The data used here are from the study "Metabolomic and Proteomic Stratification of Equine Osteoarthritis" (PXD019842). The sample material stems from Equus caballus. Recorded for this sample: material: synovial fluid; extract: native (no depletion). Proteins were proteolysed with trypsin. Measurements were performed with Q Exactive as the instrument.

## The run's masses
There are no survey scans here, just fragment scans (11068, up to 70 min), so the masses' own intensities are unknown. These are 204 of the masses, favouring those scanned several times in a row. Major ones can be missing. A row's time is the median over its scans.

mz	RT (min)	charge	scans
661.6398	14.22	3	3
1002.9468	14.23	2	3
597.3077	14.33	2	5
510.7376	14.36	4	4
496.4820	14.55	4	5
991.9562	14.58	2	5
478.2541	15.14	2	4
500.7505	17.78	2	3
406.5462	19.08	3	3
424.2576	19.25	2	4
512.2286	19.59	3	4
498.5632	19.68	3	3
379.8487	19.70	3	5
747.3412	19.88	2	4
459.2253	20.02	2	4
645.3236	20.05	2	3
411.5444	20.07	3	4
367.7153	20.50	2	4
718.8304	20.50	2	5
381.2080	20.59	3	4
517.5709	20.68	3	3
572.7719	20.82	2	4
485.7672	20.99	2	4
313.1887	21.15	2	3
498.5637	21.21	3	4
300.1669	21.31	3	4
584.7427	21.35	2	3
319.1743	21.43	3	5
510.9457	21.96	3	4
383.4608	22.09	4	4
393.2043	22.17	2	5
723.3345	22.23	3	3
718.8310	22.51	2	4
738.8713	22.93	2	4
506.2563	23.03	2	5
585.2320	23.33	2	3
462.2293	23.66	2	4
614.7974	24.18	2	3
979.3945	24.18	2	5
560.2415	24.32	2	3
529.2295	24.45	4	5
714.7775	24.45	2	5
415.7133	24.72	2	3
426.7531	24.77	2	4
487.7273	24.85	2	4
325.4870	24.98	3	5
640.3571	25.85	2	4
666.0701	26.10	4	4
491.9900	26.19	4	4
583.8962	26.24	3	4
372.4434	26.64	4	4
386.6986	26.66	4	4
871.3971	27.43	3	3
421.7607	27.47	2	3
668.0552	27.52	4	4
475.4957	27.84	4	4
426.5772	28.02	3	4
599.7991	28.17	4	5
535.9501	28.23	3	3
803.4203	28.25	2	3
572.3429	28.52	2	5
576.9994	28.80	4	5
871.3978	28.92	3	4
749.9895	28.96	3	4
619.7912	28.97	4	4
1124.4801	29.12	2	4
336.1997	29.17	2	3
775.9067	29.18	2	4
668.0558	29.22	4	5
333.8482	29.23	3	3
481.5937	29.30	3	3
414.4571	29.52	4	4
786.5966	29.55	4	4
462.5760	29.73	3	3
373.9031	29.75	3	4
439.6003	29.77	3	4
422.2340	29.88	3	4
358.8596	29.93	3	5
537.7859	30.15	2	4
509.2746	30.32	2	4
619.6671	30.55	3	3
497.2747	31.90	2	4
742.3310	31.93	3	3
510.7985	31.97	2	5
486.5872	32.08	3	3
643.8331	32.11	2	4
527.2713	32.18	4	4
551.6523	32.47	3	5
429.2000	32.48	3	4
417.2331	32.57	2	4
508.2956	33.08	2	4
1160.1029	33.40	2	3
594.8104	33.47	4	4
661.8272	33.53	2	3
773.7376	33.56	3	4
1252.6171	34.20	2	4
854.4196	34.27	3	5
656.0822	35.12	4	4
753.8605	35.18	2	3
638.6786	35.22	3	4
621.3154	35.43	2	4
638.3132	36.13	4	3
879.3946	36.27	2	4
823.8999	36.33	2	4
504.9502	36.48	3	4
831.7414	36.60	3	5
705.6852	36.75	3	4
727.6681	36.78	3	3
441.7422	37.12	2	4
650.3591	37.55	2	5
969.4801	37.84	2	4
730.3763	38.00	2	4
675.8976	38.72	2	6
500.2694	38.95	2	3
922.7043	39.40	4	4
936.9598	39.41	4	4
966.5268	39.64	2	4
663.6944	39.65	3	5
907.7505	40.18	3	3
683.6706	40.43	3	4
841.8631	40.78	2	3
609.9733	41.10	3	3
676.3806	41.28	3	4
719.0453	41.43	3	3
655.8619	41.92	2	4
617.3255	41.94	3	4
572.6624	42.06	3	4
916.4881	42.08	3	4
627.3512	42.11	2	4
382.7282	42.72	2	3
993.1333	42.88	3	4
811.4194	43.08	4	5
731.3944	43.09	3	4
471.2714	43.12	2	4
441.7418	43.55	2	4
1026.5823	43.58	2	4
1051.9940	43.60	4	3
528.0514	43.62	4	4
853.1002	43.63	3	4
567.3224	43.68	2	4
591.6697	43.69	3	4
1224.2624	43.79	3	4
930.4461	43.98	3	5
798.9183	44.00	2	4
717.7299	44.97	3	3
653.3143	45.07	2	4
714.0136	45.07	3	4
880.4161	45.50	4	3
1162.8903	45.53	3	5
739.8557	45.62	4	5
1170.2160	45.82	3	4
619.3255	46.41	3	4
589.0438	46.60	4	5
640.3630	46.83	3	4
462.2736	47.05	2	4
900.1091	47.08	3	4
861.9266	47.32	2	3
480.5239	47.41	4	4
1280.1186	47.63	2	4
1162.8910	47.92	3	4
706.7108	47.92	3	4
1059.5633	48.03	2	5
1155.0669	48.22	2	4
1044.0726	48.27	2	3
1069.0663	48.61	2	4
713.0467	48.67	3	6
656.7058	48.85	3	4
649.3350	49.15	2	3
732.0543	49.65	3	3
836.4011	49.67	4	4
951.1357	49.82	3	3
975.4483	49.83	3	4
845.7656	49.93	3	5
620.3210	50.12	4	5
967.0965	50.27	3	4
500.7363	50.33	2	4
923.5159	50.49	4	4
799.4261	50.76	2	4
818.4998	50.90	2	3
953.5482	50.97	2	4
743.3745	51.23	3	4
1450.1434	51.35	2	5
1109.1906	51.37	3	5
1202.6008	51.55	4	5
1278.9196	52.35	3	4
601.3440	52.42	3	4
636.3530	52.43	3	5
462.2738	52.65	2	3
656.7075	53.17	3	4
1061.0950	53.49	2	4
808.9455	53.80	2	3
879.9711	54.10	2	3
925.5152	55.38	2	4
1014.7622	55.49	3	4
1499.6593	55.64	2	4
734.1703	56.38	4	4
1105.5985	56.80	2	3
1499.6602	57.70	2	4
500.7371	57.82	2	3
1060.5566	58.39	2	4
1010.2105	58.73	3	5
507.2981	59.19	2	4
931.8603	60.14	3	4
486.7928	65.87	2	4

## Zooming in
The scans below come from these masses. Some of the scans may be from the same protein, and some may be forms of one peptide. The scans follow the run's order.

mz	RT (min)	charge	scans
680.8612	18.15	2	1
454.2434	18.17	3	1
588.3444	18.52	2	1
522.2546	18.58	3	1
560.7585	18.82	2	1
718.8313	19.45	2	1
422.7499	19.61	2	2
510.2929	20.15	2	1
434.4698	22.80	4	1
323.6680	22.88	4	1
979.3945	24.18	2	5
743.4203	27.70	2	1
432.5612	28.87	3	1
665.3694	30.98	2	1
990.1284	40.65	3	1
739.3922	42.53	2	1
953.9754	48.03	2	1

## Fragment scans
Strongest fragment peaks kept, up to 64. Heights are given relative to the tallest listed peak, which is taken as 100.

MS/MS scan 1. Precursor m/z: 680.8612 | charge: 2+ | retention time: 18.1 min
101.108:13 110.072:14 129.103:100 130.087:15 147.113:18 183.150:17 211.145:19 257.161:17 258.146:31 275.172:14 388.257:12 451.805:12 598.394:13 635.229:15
Peak assignments: y1 +K = 147.113; y2 +Q = 275.172; y3 +L = 388.257; y5 +PL = 598.394; b5 = 635.229; y1-H2O = 129.103; y1-NH3 = 130.087; y2-H2O = 257.161; y2-NH3 = 258.146; a1 = 101.108; internal PL-CO = 183.150; internal PL = 211.145
Candidates: {"KAC(+57.02)C(+57.02)DKPLLQK": 0.99}
Protein: Albumin (ALB, P35747)

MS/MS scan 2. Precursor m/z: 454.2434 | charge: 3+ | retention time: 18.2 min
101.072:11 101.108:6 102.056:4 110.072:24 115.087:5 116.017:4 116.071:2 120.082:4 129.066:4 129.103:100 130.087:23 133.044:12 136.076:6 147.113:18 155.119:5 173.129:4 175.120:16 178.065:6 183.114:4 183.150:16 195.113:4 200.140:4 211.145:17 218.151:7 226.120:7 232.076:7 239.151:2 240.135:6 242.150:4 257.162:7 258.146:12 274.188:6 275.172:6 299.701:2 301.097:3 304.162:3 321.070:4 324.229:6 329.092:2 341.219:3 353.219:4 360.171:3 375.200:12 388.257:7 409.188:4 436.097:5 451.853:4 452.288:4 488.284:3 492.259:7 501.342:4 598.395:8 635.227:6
Same neutral mass as scan 1, in a different charge state and at about the same time. Shared peaks include scan 1's b5, y1, y2, y3 and y5.
Peak assignments: y1 +K = 147.113; y2 +Q = 275.172; y3 +L = 388.257; y4 +L = 501.342; y5 +P = 598.395; y5++ = 299.701; b2 +KA = 200.140; b3 +C(+57.02) = 360.171; b5 +C(+57.02)D = 635.227; y1-H2O = 129.103; y1-NH3 = 130.087; y2-H2O = 257.162; y2-NH3 = 258.146; b2-NH3 = 183.114; a1 = 101.108; internal PLL = 324.229; internal C(+57.02)C(+57.02)D = 436.097; internal PLLQ = 452.288; Q immonium = 101.072; C(cam) immonium = 133.044
Candidates: {"KAC(+57.02)C(+57.02)DKPLLQK": 0.99}
Protein: Albumin (ALB, P35747)

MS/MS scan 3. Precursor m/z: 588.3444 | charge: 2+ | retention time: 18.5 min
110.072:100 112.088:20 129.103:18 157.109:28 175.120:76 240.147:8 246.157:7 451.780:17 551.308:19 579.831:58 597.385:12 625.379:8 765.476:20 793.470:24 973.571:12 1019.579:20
Peak assignments: y1 +R = 175.120; y2 +A = 246.157; y5 +PAH = 551.308; y9 = 1019.579; b5 = 625.379; b7 +PA = 793.470; y1-H2O = 157.109; a5 = 597.385; a7 = 765.476; prec-NH3++ = 579.831; H immonium = 110.072; R-NH3 immonium = 112.088
Candidates: {"RQLQVPAHAR": 0.99}
Protein: Complement factor B (CFB, A0A3Q2IDD2)

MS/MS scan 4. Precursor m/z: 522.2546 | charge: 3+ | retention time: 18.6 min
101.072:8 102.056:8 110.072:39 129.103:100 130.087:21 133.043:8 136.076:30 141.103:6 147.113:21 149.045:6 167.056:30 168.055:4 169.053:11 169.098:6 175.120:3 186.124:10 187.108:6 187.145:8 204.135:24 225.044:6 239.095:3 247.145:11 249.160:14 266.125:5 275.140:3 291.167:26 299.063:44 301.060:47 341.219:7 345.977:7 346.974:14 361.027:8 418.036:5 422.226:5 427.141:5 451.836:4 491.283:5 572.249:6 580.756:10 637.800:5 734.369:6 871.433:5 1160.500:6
Peak assignments: y1 +K = 147.113; y2 +G = 204.135; y3 +S = 291.167; y5 +SI = 491.283; y7 +QD = 734.369; y8 +H = 871.433; y10 +C(+57.02)E = 1160.500; y10++ = 580.756; b10++ = 637.800; y1-H2O = 129.103; y1-NH3 = 130.087; y2-H2O = 186.124; y2-NH3 = 187.108; b2-NH3 = 275.140; b9-H2O++ = 572.249; internal C(+57.02)EH = 427.141; Q immonium = 101.072; E immonium = 102.056; H immonium = 110.072; C(cam) immonium = 133.043; Y immonium = 136.076
Candidates: {"KYIC(+57.02)EHQDSISGK": 0.99}
Protein: Albumin (ALB, P35747)

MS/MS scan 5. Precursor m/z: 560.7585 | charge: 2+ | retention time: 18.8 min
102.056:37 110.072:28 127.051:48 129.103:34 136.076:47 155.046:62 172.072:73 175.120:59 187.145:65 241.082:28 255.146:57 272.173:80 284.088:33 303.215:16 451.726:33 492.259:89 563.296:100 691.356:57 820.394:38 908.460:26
Peak assignments: y1 +R = 175.120; y2 +P = 272.173; y4 +GY = 492.259; y5 +A = 563.296; y6 +Q = 691.356; y7 +E = 820.394; b2 +GN = 172.072; y2-NH3 = 255.146; b2-NH3 = 155.046; b3-NH3 = 284.088; E immonium = 102.056; Y immonium = 136.076
Candidates: {"GNEEQAGYPR": 0.99}
Protein: Stromelysin-1 (MMP3, Q28397)

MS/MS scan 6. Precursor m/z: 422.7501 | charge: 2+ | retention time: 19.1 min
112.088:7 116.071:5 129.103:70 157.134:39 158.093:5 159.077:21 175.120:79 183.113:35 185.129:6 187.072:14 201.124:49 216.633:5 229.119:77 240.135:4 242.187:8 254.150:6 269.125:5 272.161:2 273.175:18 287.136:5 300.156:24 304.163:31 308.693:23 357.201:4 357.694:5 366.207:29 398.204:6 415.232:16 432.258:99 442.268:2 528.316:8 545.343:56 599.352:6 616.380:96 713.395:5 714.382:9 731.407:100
Peak assignments: y1 +R = 175.120; y2 +E = 304.163; y3 +K = 432.258; y4 +L = 545.343; y4++ = 273.175; y5 +A = 616.380; y5++ = 308.693; y6 +D = 731.407; y6++ = 366.207; b2 +LD = 229.119; b3 +A = 300.156; y1-NH3 = 158.093; y2-NH3 = 287.136; y3-NH3 = 415.232; y4-NH3 = 528.316; y5-NH3 = 599.352; y6-H2O = 713.395; y6-NH3 = 714.382; y6-H2O++ = 357.201; y6-NH3++ = 357.694; a2 = 201.124; a3 = 272.161; internal AL-CO = 157.134; internal DA-CO = 159.077; internal AL = 185.129; internal DA = 187.072; internal LK = 242.187; internal ALKE = 442.268; R-NH3 immonium = 112.088
Candidates: {"LDALKER": 0.99}
Protein: Albumin (ALB, P35747)

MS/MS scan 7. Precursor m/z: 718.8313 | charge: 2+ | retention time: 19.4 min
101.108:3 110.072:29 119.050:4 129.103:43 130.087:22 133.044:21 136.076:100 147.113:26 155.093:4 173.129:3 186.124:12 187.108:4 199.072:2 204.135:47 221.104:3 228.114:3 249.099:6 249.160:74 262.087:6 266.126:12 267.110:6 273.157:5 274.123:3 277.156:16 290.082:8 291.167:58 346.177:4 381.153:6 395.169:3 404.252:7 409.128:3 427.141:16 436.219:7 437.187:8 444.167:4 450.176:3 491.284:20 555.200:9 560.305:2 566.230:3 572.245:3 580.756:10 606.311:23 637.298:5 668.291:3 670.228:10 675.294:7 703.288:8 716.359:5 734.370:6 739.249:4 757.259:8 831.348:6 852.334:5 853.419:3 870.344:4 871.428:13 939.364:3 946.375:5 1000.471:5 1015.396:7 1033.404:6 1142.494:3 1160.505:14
Relative to scan 4, the neutral mass is about 128.09 Da lighter. Recurring here: scan 4's y1, y2, y3, y5, y7, y8, y10 and y10++.
Peak assignments: y1 +K = 147.113; y2 +G = 204.135; y3 +S = 291.167; y4 +I = 404.252; y5 +S = 491.284; y6 +D = 606.311; y7 +Q = 734.370; y8 +H = 871.428; y8++ = 436.219; y9 +E = 1000.471; y10 +C(+57.02) = 1160.505; y10++ = 580.756; y11++ +I = 637.298; b2 +YI = 277.156; b3 +C(+57.02) = 437.187; b4 +E = 566.230; b5 +H = 703.288; b6 +Q = 831.348; b7 +D = 946.375; b8 +S = 1033.404; y1-H2O = 129.103; y1-NH3 = 130.087; y2-H2O = 186.124; y2-NH3 = 187.108; y3-H2O = 273.157; y7-H2O = 716.359; y8-H2O = 853.419; y10-H2O = 1142.494; y10-NH3++ = 572.245; b8-H2O = 1015.396; a2 = 249.160; a5 = 675.294; internal EH-H2O = 249.099; internal C(+57.02)E-CO = 262.087; internal HQ = 266.126; internal EH = 267.110; internal IC(+57.02) = 274.123; internal C(+57.02)E = 290.082; internal HQD = 381.153; internal EHQ = 395.169; internal C(+57.02)EH-H2O = 409.128; internal C(+57.02)EH = 427.141; internal C(+57.02)EHQ = 555.200; K immonium = 101.108; H immonium = 110.072; C(cam) immonium = 133.044; Y immonium = 136.076
Candidates: {"YIC(+57.02)EHQDSISGK": 0.99}
Protein: Albumin (ALB, P35747)

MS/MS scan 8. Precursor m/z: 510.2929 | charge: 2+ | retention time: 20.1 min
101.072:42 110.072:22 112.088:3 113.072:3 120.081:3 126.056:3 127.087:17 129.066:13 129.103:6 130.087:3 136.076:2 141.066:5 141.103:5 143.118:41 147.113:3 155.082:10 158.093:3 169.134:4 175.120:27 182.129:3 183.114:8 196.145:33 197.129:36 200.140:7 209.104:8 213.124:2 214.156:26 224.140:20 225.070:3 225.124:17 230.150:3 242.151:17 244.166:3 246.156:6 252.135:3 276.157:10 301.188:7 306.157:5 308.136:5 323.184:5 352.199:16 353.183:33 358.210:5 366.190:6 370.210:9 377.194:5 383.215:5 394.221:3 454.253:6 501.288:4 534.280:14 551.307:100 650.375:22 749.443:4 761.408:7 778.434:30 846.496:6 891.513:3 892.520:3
Relative to scan 3, the neutral mass is about 156.10 Da lighter. Recurring here: that scan's y1, y2 and y5.
Peak assignments: y1 +R = 175.120; y2 +A = 246.156; y3 +H = 383.215; y4 +A = 454.253; y5 +P = 551.307; y5++ = 276.157; y6 +V = 650.375; y7 +Q = 778.434; y8 +L = 891.513; b2 +QL = 242.151; b3 +Q = 370.210; y1-NH3 = 158.093; y3-NH3 = 366.190; y5-NH3 = 534.280; y7-NH3 = 761.408; b2-H2O = 224.140; b2-NH3 = 225.124; b3-H2O = 352.199; b3-NH3 = 353.183; a1 = 101.072; a2 = 214.156; prec-H2O++ = 501.288; internal VP-CO = 169.134; internal VP = 197.129; internal AH = 209.104; internal PAH = 306.157; internal PAHA = 377.194; H immonium = 110.072; R-NH3 immonium = 112.088; y8 13C = 892.520
Candidates: {"QLQVPAHAR": 0.99}
Protein: Complement factor B (CFB, A0A3Q2IDD2)

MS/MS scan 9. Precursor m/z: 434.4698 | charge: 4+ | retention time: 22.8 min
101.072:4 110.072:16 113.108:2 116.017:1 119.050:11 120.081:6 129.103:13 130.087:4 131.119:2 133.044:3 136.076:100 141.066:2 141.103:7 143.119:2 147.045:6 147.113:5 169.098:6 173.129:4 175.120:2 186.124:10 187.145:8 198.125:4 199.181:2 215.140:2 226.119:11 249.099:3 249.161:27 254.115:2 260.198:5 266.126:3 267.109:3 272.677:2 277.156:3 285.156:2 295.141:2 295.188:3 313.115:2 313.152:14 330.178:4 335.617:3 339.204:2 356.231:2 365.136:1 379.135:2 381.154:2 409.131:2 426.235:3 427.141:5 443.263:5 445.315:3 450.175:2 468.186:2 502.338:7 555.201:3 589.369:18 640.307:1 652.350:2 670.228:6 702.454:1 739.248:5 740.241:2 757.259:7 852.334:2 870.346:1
Against scan 7, the neutral mass is about 298.20 Da heavier. Shared peaks include that scan's b2 and y1. Moved by the same mass: that scan's y2 to 502.338 (y4 here), y3 to 589.369 (y5 here), y4 to 702.454 (y6 here).
Peak assignments: y1 +K = 147.113; y2 +L = 260.198; y3 +K(+57.02) = 445.315; y4 +G = 502.338; y5 +S = 589.369; y5++ = 295.188; y6 +I = 702.454; b2 +YI = 277.156; y1-H2O = 129.103; y1-NH3 = 130.087; a2 = 249.161; internal EH-H2O = 249.099; internal HQ = 266.126; internal EH = 267.109; internal SGK(+57.02) = 330.178; internal GK(+57.02)L = 356.231; internal HQD = 381.154; internal C(+57.02)EH-H2O = 409.131; internal C(+57.02)EH = 427.141; internal ISGK(+57.02) = 443.263; internal HQDS = 468.186; internal C(+57.02)EHQ = 555.201; Q immonium = 101.072; H immonium = 110.072; C(cam) immonium = 133.044; Y immonium = 136.076
Candidates: {"YIC(+57.02)EHQDSISGK(+57.02)LK": 0.90}
Protein: Albumin (ALB, P35747)

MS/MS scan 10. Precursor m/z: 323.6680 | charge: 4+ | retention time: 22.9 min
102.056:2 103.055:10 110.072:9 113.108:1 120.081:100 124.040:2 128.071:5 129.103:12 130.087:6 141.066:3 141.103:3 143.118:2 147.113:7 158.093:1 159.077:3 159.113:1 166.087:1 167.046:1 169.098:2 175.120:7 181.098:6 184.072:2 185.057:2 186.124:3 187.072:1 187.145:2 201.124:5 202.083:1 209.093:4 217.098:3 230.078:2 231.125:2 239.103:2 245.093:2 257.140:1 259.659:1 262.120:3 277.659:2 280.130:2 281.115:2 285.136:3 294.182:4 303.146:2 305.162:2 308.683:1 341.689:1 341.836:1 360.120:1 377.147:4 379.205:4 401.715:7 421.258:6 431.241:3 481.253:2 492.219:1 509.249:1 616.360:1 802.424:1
Peak assignments: y1 +K = 147.113; y2 +F = 294.182; y3 +H = 431.241; y4 +K(+57.02) = 616.360; y4++ = 308.683; y6 +GE = 802.424; y6++ = 401.715; b2 +FN = 262.120; b3 +D = 377.147; y1-H2O = 129.103; y1-NH3 = 130.087; b2-NH3 = 245.093; b3-NH3 = 360.120; internal GE-CO = 159.077; internal GE = 187.072; internal ND-CO = 202.083; internal ND = 230.078; internal HF-CO = 257.140; internal HF = 285.136; internal GEK(+57.02)H = 509.249; E immonium = 102.056; H immonium = 110.072; F immonium = 120.081
Candidates: {"FNDLGEK(+57.02)HFK": 0.65, "FNDLGEKH(+57.02)FK": 0.05}
Protein: Albumin (ALB, P35747), if the peptide is right

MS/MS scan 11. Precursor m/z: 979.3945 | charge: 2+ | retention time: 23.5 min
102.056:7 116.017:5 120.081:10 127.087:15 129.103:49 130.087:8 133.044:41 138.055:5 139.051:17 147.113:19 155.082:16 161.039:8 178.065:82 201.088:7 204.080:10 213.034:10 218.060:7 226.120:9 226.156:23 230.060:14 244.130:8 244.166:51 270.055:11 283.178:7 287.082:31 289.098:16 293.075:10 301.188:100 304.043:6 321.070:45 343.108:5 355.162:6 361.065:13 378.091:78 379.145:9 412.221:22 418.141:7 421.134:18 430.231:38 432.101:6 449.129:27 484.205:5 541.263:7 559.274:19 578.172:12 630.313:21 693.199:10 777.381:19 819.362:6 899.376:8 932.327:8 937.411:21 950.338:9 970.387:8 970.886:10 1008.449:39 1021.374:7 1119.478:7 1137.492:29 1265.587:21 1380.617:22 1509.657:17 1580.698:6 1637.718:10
Peak assignments: y1 +K = 147.113; y2 +P = 244.166; y3 +G = 301.188; y4 +E = 430.231; y5 +E = 559.274; y6 +A = 630.313; y7 +F = 777.381; y8 +C(+57.02) = 937.411; y9 +A = 1008.449; y10 +E = 1137.492; y11 +K = 1265.587; y12 +D = 1380.617; y13 +E = 1509.657; y14 +A = 1580.698; y15 +G = 1637.718; y15++ = 819.362; y16++ +C(+57.02) = 899.376; b2 +C(+57.02)C(+57.02) = 321.070; b3 +G = 378.091; b4 +A = 449.129; b5 +E = 578.172; b6 +D = 693.199; b8 +KE = 950.338; b9 +A = 1021.374; y1-H2O = 129.103; y1-NH3 = 130.087; y2-H2O = 226.156; y3-H2O = 283.178; y4-H2O = 412.221; y5-H2O = 541.263; y10-H2O = 1119.478; b8-H2O = 932.327; a1 = 133.044; a2 = 293.075; a4 = 421.134; prec-H2O++ = 970.387; prec-NH3++ = 970.886; internal GP-CO = 127.087; internal GP = 155.082; internal AE = 201.088; internal C(+57.02)G = 218.060; internal DK = 244.130; internal C(+57.02)GA = 289.098; internal AC(+57.02)F = 379.145; internal C(+57.02)GAE = 418.141; E immonium = 102.056; F immonium = 120.081
Candidates: {"C(+57.02)C(+57.02)GAEDKEAC(+57.02)FAEEGPK": 0.99}
Protein: a variant or close relative of Albumin (ALB, P35747)

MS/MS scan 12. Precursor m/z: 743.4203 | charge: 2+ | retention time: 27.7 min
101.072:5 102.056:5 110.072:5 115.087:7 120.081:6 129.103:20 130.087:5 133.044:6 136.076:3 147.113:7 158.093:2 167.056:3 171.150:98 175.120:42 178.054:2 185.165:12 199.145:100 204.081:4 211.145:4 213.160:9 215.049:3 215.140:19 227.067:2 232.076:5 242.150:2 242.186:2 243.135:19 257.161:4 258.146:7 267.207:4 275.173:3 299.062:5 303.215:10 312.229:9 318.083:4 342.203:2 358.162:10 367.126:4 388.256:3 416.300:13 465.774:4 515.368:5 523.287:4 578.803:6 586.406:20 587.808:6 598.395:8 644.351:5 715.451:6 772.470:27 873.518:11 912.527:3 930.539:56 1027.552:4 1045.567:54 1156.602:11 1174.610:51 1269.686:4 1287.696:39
Peak assignments: y1 +R = 175.120; y2 +K = 303.215; y3 +L = 416.300; y4 +V = 515.368; y5 +A = 586.406; y6 +E = 715.451; y7 +G = 772.470; y8 +T = 873.518; y9 +G = 930.539; y9++ = 465.774; y10 +D = 1045.567; y10++ = 523.287; y11 +E = 1174.610; y11++ = 587.808; y12 +I = 1287.696; y12++ = 644.351; b2 +VV = 199.145; b3 +I = 312.229; y1-NH3 = 158.093; y9-H2O = 912.527; y10-H2O = 1027.552; y11-H2O = 1156.602; y11-H2O++ = 578.803; y12-H2O = 1269.686; a2 = 171.150; internal VI-CO = 185.165; internal VI = 213.160; internal IE-CO = 215.140; internal LK = 242.186; internal IE = 243.135; internal VIE = 342.203; internal IED = 358.162; E immonium = 102.056
Candidates: {"VVIEDGTGEAVLKR": 0.99}
Protein: Complement C3 (C3, A0A9L0RG95)

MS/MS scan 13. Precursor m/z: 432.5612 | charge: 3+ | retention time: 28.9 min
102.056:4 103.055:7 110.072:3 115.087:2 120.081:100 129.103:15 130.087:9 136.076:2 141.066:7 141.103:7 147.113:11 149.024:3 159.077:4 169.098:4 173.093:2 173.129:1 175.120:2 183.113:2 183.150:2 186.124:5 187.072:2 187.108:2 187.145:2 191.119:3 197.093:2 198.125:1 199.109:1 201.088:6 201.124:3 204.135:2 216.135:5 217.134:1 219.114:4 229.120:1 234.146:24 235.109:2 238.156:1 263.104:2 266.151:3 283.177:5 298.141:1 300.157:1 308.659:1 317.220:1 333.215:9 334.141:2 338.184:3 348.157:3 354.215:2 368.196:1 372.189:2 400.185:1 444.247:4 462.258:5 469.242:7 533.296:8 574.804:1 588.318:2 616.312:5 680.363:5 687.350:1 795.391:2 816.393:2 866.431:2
Peak assignments: y1 +K = 147.113; y2 +S = 234.146; y3 +V = 333.215; y4 +E = 462.258; y5 +A = 533.296; y6 +F = 680.363; y7 +D = 795.391; y8 +A = 866.431; y10++ +PK(+57.02) = 574.804; b5 = 616.312; b5++ = 308.659; y1-H2O = 129.103; y1-NH3 = 130.087; y2-H2O = 216.135; y4-H2O = 444.247; a2 = 217.134; a5 = 588.318; internal AD-CO = 159.077; internal VS-H2O = 169.098; internal AE-CO = 173.093; internal AD = 187.072; internal VS = 187.108; internal FA-CO = 191.119; internal AE = 201.088; internal EV-CO = 201.124; internal FA = 219.114; internal EV = 229.120; internal DF-CO = 235.109; internal DF = 263.104; internal PK(+57.02) = 283.177; internal AEV = 300.157; internal ADF = 334.141; internal FAE = 348.157; internal PK(+57.02)A = 354.215; internal K(+57.02)AD = 372.189; internal PK(+57.02)AD = 469.242; internal PK(+57.02)ADFA = 687.350; E immonium = 102.056; F immonium = 120.081
Candidates: {"FPK(+57.02)ADFAEVSK": 0.40, "(+57.02)-FPKADFAEVSK": 0.35}
Protein: Albumin (ALB, P35747), if the peptide is right

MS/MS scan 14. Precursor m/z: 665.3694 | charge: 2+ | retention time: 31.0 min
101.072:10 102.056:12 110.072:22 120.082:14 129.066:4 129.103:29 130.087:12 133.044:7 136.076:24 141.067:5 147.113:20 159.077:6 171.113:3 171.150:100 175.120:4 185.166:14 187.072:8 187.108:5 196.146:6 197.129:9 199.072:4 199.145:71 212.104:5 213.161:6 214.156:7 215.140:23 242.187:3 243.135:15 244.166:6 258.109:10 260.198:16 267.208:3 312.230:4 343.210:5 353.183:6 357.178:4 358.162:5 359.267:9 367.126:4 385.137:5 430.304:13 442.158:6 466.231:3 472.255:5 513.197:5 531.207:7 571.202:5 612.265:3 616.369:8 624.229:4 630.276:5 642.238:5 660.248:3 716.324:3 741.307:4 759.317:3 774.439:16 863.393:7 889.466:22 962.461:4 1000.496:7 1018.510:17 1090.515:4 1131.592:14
Compared with scan 12, the neutral mass is about 156.10 Da lighter. The peaks in common include scan 12's b2 and b3. Shifted by that mass: that scan's y2 to 147.113 (y1 here), y3 to 260.198 (y2 here), y4 to 359.267 (y3 here), y5 to 430.304 (y4 here), y7 to 616.369 (y6 here).
Peak assignments: y1 +K = 147.113; y2 +L = 260.198; y3 +V = 359.267; y4 +A = 430.304; y6 +GE = 616.369; y8 +GT = 774.439; y9 +D = 889.466; y10 +E = 1018.510; y11 +I = 1131.592; b2 +VV = 199.145; b3 +I = 312.230; y1-H2O = 129.103; y1-NH3 = 130.087; y2-H2O = 242.187; y10-H2O = 1000.496; a2 = 171.150; internal GT-H2O = 141.067; internal GT = 159.077; internal AV = 171.113; internal VI-CO = 185.166; internal GE = 187.072; internal VI = 213.161; internal IE-CO = 215.140; internal IE = 243.135; internal GEA = 258.109; internal GEAV = 357.178; internal IED = 358.162; E immonium = 102.056
Candidates: {"VVIEDGTGEAVLK": 0.99}
Protein: Complement C3 (C3, A0A9L0RG95)

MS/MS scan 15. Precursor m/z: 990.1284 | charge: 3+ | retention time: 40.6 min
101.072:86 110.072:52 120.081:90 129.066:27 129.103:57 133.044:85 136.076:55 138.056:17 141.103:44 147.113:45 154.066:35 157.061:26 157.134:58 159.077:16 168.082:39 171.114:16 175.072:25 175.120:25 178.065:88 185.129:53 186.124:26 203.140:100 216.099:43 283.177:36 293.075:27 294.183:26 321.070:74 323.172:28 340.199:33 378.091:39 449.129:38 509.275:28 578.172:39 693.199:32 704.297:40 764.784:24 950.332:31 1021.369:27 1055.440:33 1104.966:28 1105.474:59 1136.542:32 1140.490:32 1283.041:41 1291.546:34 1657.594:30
Against scan 11, this peptide measures about 1010.59 Da heavier. Recurring here: scan 11's b2, b3, b4, b5, b6, b8 and b9.
Peak assignments: y2 +LA = 203.140; b2 +C(+57.02)C(+57.02) = 321.070; b3 +G = 378.091; b4 +A = 449.129; b5 +E = 578.172; b6 +D = 693.199; b8 +KE = 950.332; b9 +A = 1021.369; b13++ = 764.784; b14 +E = 1657.594; b18++ = 1055.440; b19++ +V = 1104.966; b20++ +A = 1140.490; b23++ +SSQ = 1291.546; y2-H2O = 185.129; b23-NH3++ = 1283.041; a1 = 133.044; a2 = 293.075; internal GA = 129.066; internal SS-H2O = 157.061; internal AS = 159.077; internal VA = 171.114; internal SS = 175.072; internal SQ = 216.099; internal PK(+57.02) = 283.177; internal GPK(+57.02) = 340.199; Q immonium = 101.072; F immonium = 120.081; b19++ 13C = 1105.474
Candidates: {"C(+57.02)C(+57.02)GAEDKEAC(+57.02)FAEEGPK(+57.02)LVASSQLALA": 0.60, "C(+57.02)C(+57.02)GAEDKEAC(+57.02)FAEE(+57.02)GPKLVASSQLALA": 0.10}
Protein: a variant or close relative of Albumin (ALB, P35747), if the peptide is right

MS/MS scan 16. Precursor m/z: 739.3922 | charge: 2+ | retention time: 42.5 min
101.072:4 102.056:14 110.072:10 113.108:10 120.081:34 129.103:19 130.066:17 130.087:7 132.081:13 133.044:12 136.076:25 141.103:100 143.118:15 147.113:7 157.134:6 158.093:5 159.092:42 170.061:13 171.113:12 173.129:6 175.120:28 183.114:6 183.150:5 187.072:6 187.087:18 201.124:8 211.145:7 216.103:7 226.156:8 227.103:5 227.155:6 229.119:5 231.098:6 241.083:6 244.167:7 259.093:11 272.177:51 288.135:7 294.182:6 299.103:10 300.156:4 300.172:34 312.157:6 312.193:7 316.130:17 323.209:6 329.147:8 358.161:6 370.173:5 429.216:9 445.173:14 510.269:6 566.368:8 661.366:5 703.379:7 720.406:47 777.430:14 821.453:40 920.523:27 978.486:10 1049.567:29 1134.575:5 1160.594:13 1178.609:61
Peak assignments: y1 +R = 175.120; y4 +TFS = 510.269; y6 +PL = 720.406; y7 +T = 821.453; y8 +V = 920.523; y9 +E = 1049.567; y10 +E = 1178.609; b2 +IW = 300.172; b3 +E = 429.216; y1-NH3 = 158.093; y6-NH3 = 703.379; y10-H2O = 1160.594; a2 = 272.177; internal VT-CO = 173.129; internal VT-H2O = 183.114; internal PL-CO = 183.150; internal VT = 201.124; internal PL = 211.145; internal EV = 229.119; internal EE-CO = 231.098; internal EE-H2O = 241.083; internal EE = 259.093; internal WE-CO = 288.135; internal TPL-H2O = 294.182; internal TPL = 312.193; internal WE = 316.130; internal EEV = 358.161; internal WEE = 445.173; E immonium = 102.056; F immonium = 120.081; W immonium = 159.092
Candidates: {"IWEEVTPLTFSR": 0.98}
Protein: Stromelysin-1 (MMP3, Q28397)

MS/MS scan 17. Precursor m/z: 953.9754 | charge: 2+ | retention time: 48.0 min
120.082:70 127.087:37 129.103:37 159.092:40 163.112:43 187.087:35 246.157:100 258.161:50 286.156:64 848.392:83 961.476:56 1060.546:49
Peak assignments: y2 +AR = 246.157; y7 = 848.392; y8 +L = 961.476; y9 +V = 1060.546; b2 +VW = 286.156; a2 = 258.161; F immonium = 120.082; W immonium = 159.092
Candidates: {"VWFAEDVVLPENFDAR": 0.90}
Protein: Cathepsin B (CTSB, A0A3Q2LB56)

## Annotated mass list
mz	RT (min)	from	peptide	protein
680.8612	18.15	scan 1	KAC(+57.02)C(+57.02)DKPLLQK	ALB
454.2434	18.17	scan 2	KAC(+57.02)C(+57.02)DKPLLQK	ALB
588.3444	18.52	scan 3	RQLQVPAHAR	CFB
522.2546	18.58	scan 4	KYIC(+57.02)EHQDSISGK	ALB
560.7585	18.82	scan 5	GNEEQAGYPR	MMP3
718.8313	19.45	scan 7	YIC(+57.02)EHQDSISGK	ALB
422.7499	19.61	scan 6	LDALKER	ALB
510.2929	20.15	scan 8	QLQVPAHAR	CFB
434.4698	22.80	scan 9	YIC(+57.02)EHQDSISGK(+57.02)LK	ALB
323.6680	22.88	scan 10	FNDLGEK(+57.02)HFK (uncertain)	ALB, if the peptide is right
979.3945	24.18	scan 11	C(+57.02)C(+57.02)GAEDKEAC(+57.02)FAEEGPK	a variant or close relative of ALB
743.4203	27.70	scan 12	VVIEDGTGEAVLKR	Complement C3 (A0A9L0RG95)
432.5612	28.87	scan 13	FPK(+57.02)ADFAEVSK (only a guess)	ALB, if the peptide is right
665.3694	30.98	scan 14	VVIEDGTGEAVLK	Complement C3 (A0A9L0RG95)
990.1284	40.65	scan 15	C(+57.02)C(+57.02)GAEDKEAC(+57.02)FAEEGPK(+57.02)LVASSQLALA (uncertain)	a variant or close relative of ALB, if the peptide is right
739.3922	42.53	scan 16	IWEEVTPLTFSR	MMP3
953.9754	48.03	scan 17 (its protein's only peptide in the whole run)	VWFAEDVVLPENFDAR	CTSB (rests on one peptide)

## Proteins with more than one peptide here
- Scans 1, 2, 4, 6, 7, 9 and 11: 6 peptides of Albumin (ALB, P35747) or of its close relatives. Scans 10, 13 and 15 may belong here too.
- Scans 3 and 8: 2 peptides of Complement factor B (CFB, A0A3Q2IDD2). These scans cover residues 734-743 of its 768 residues.
- Scans 5 and 16: 2 peptides of Stromelysin-1 (MMP3, Q28397). These scans cover residues 140-151 and 365-374 of its 477 residues.
- Scans 12 and 14: 2 peptides of Complement C3 (C3, A0A9L0RG95). These scans cover residues 364-377 of its 1736 residues.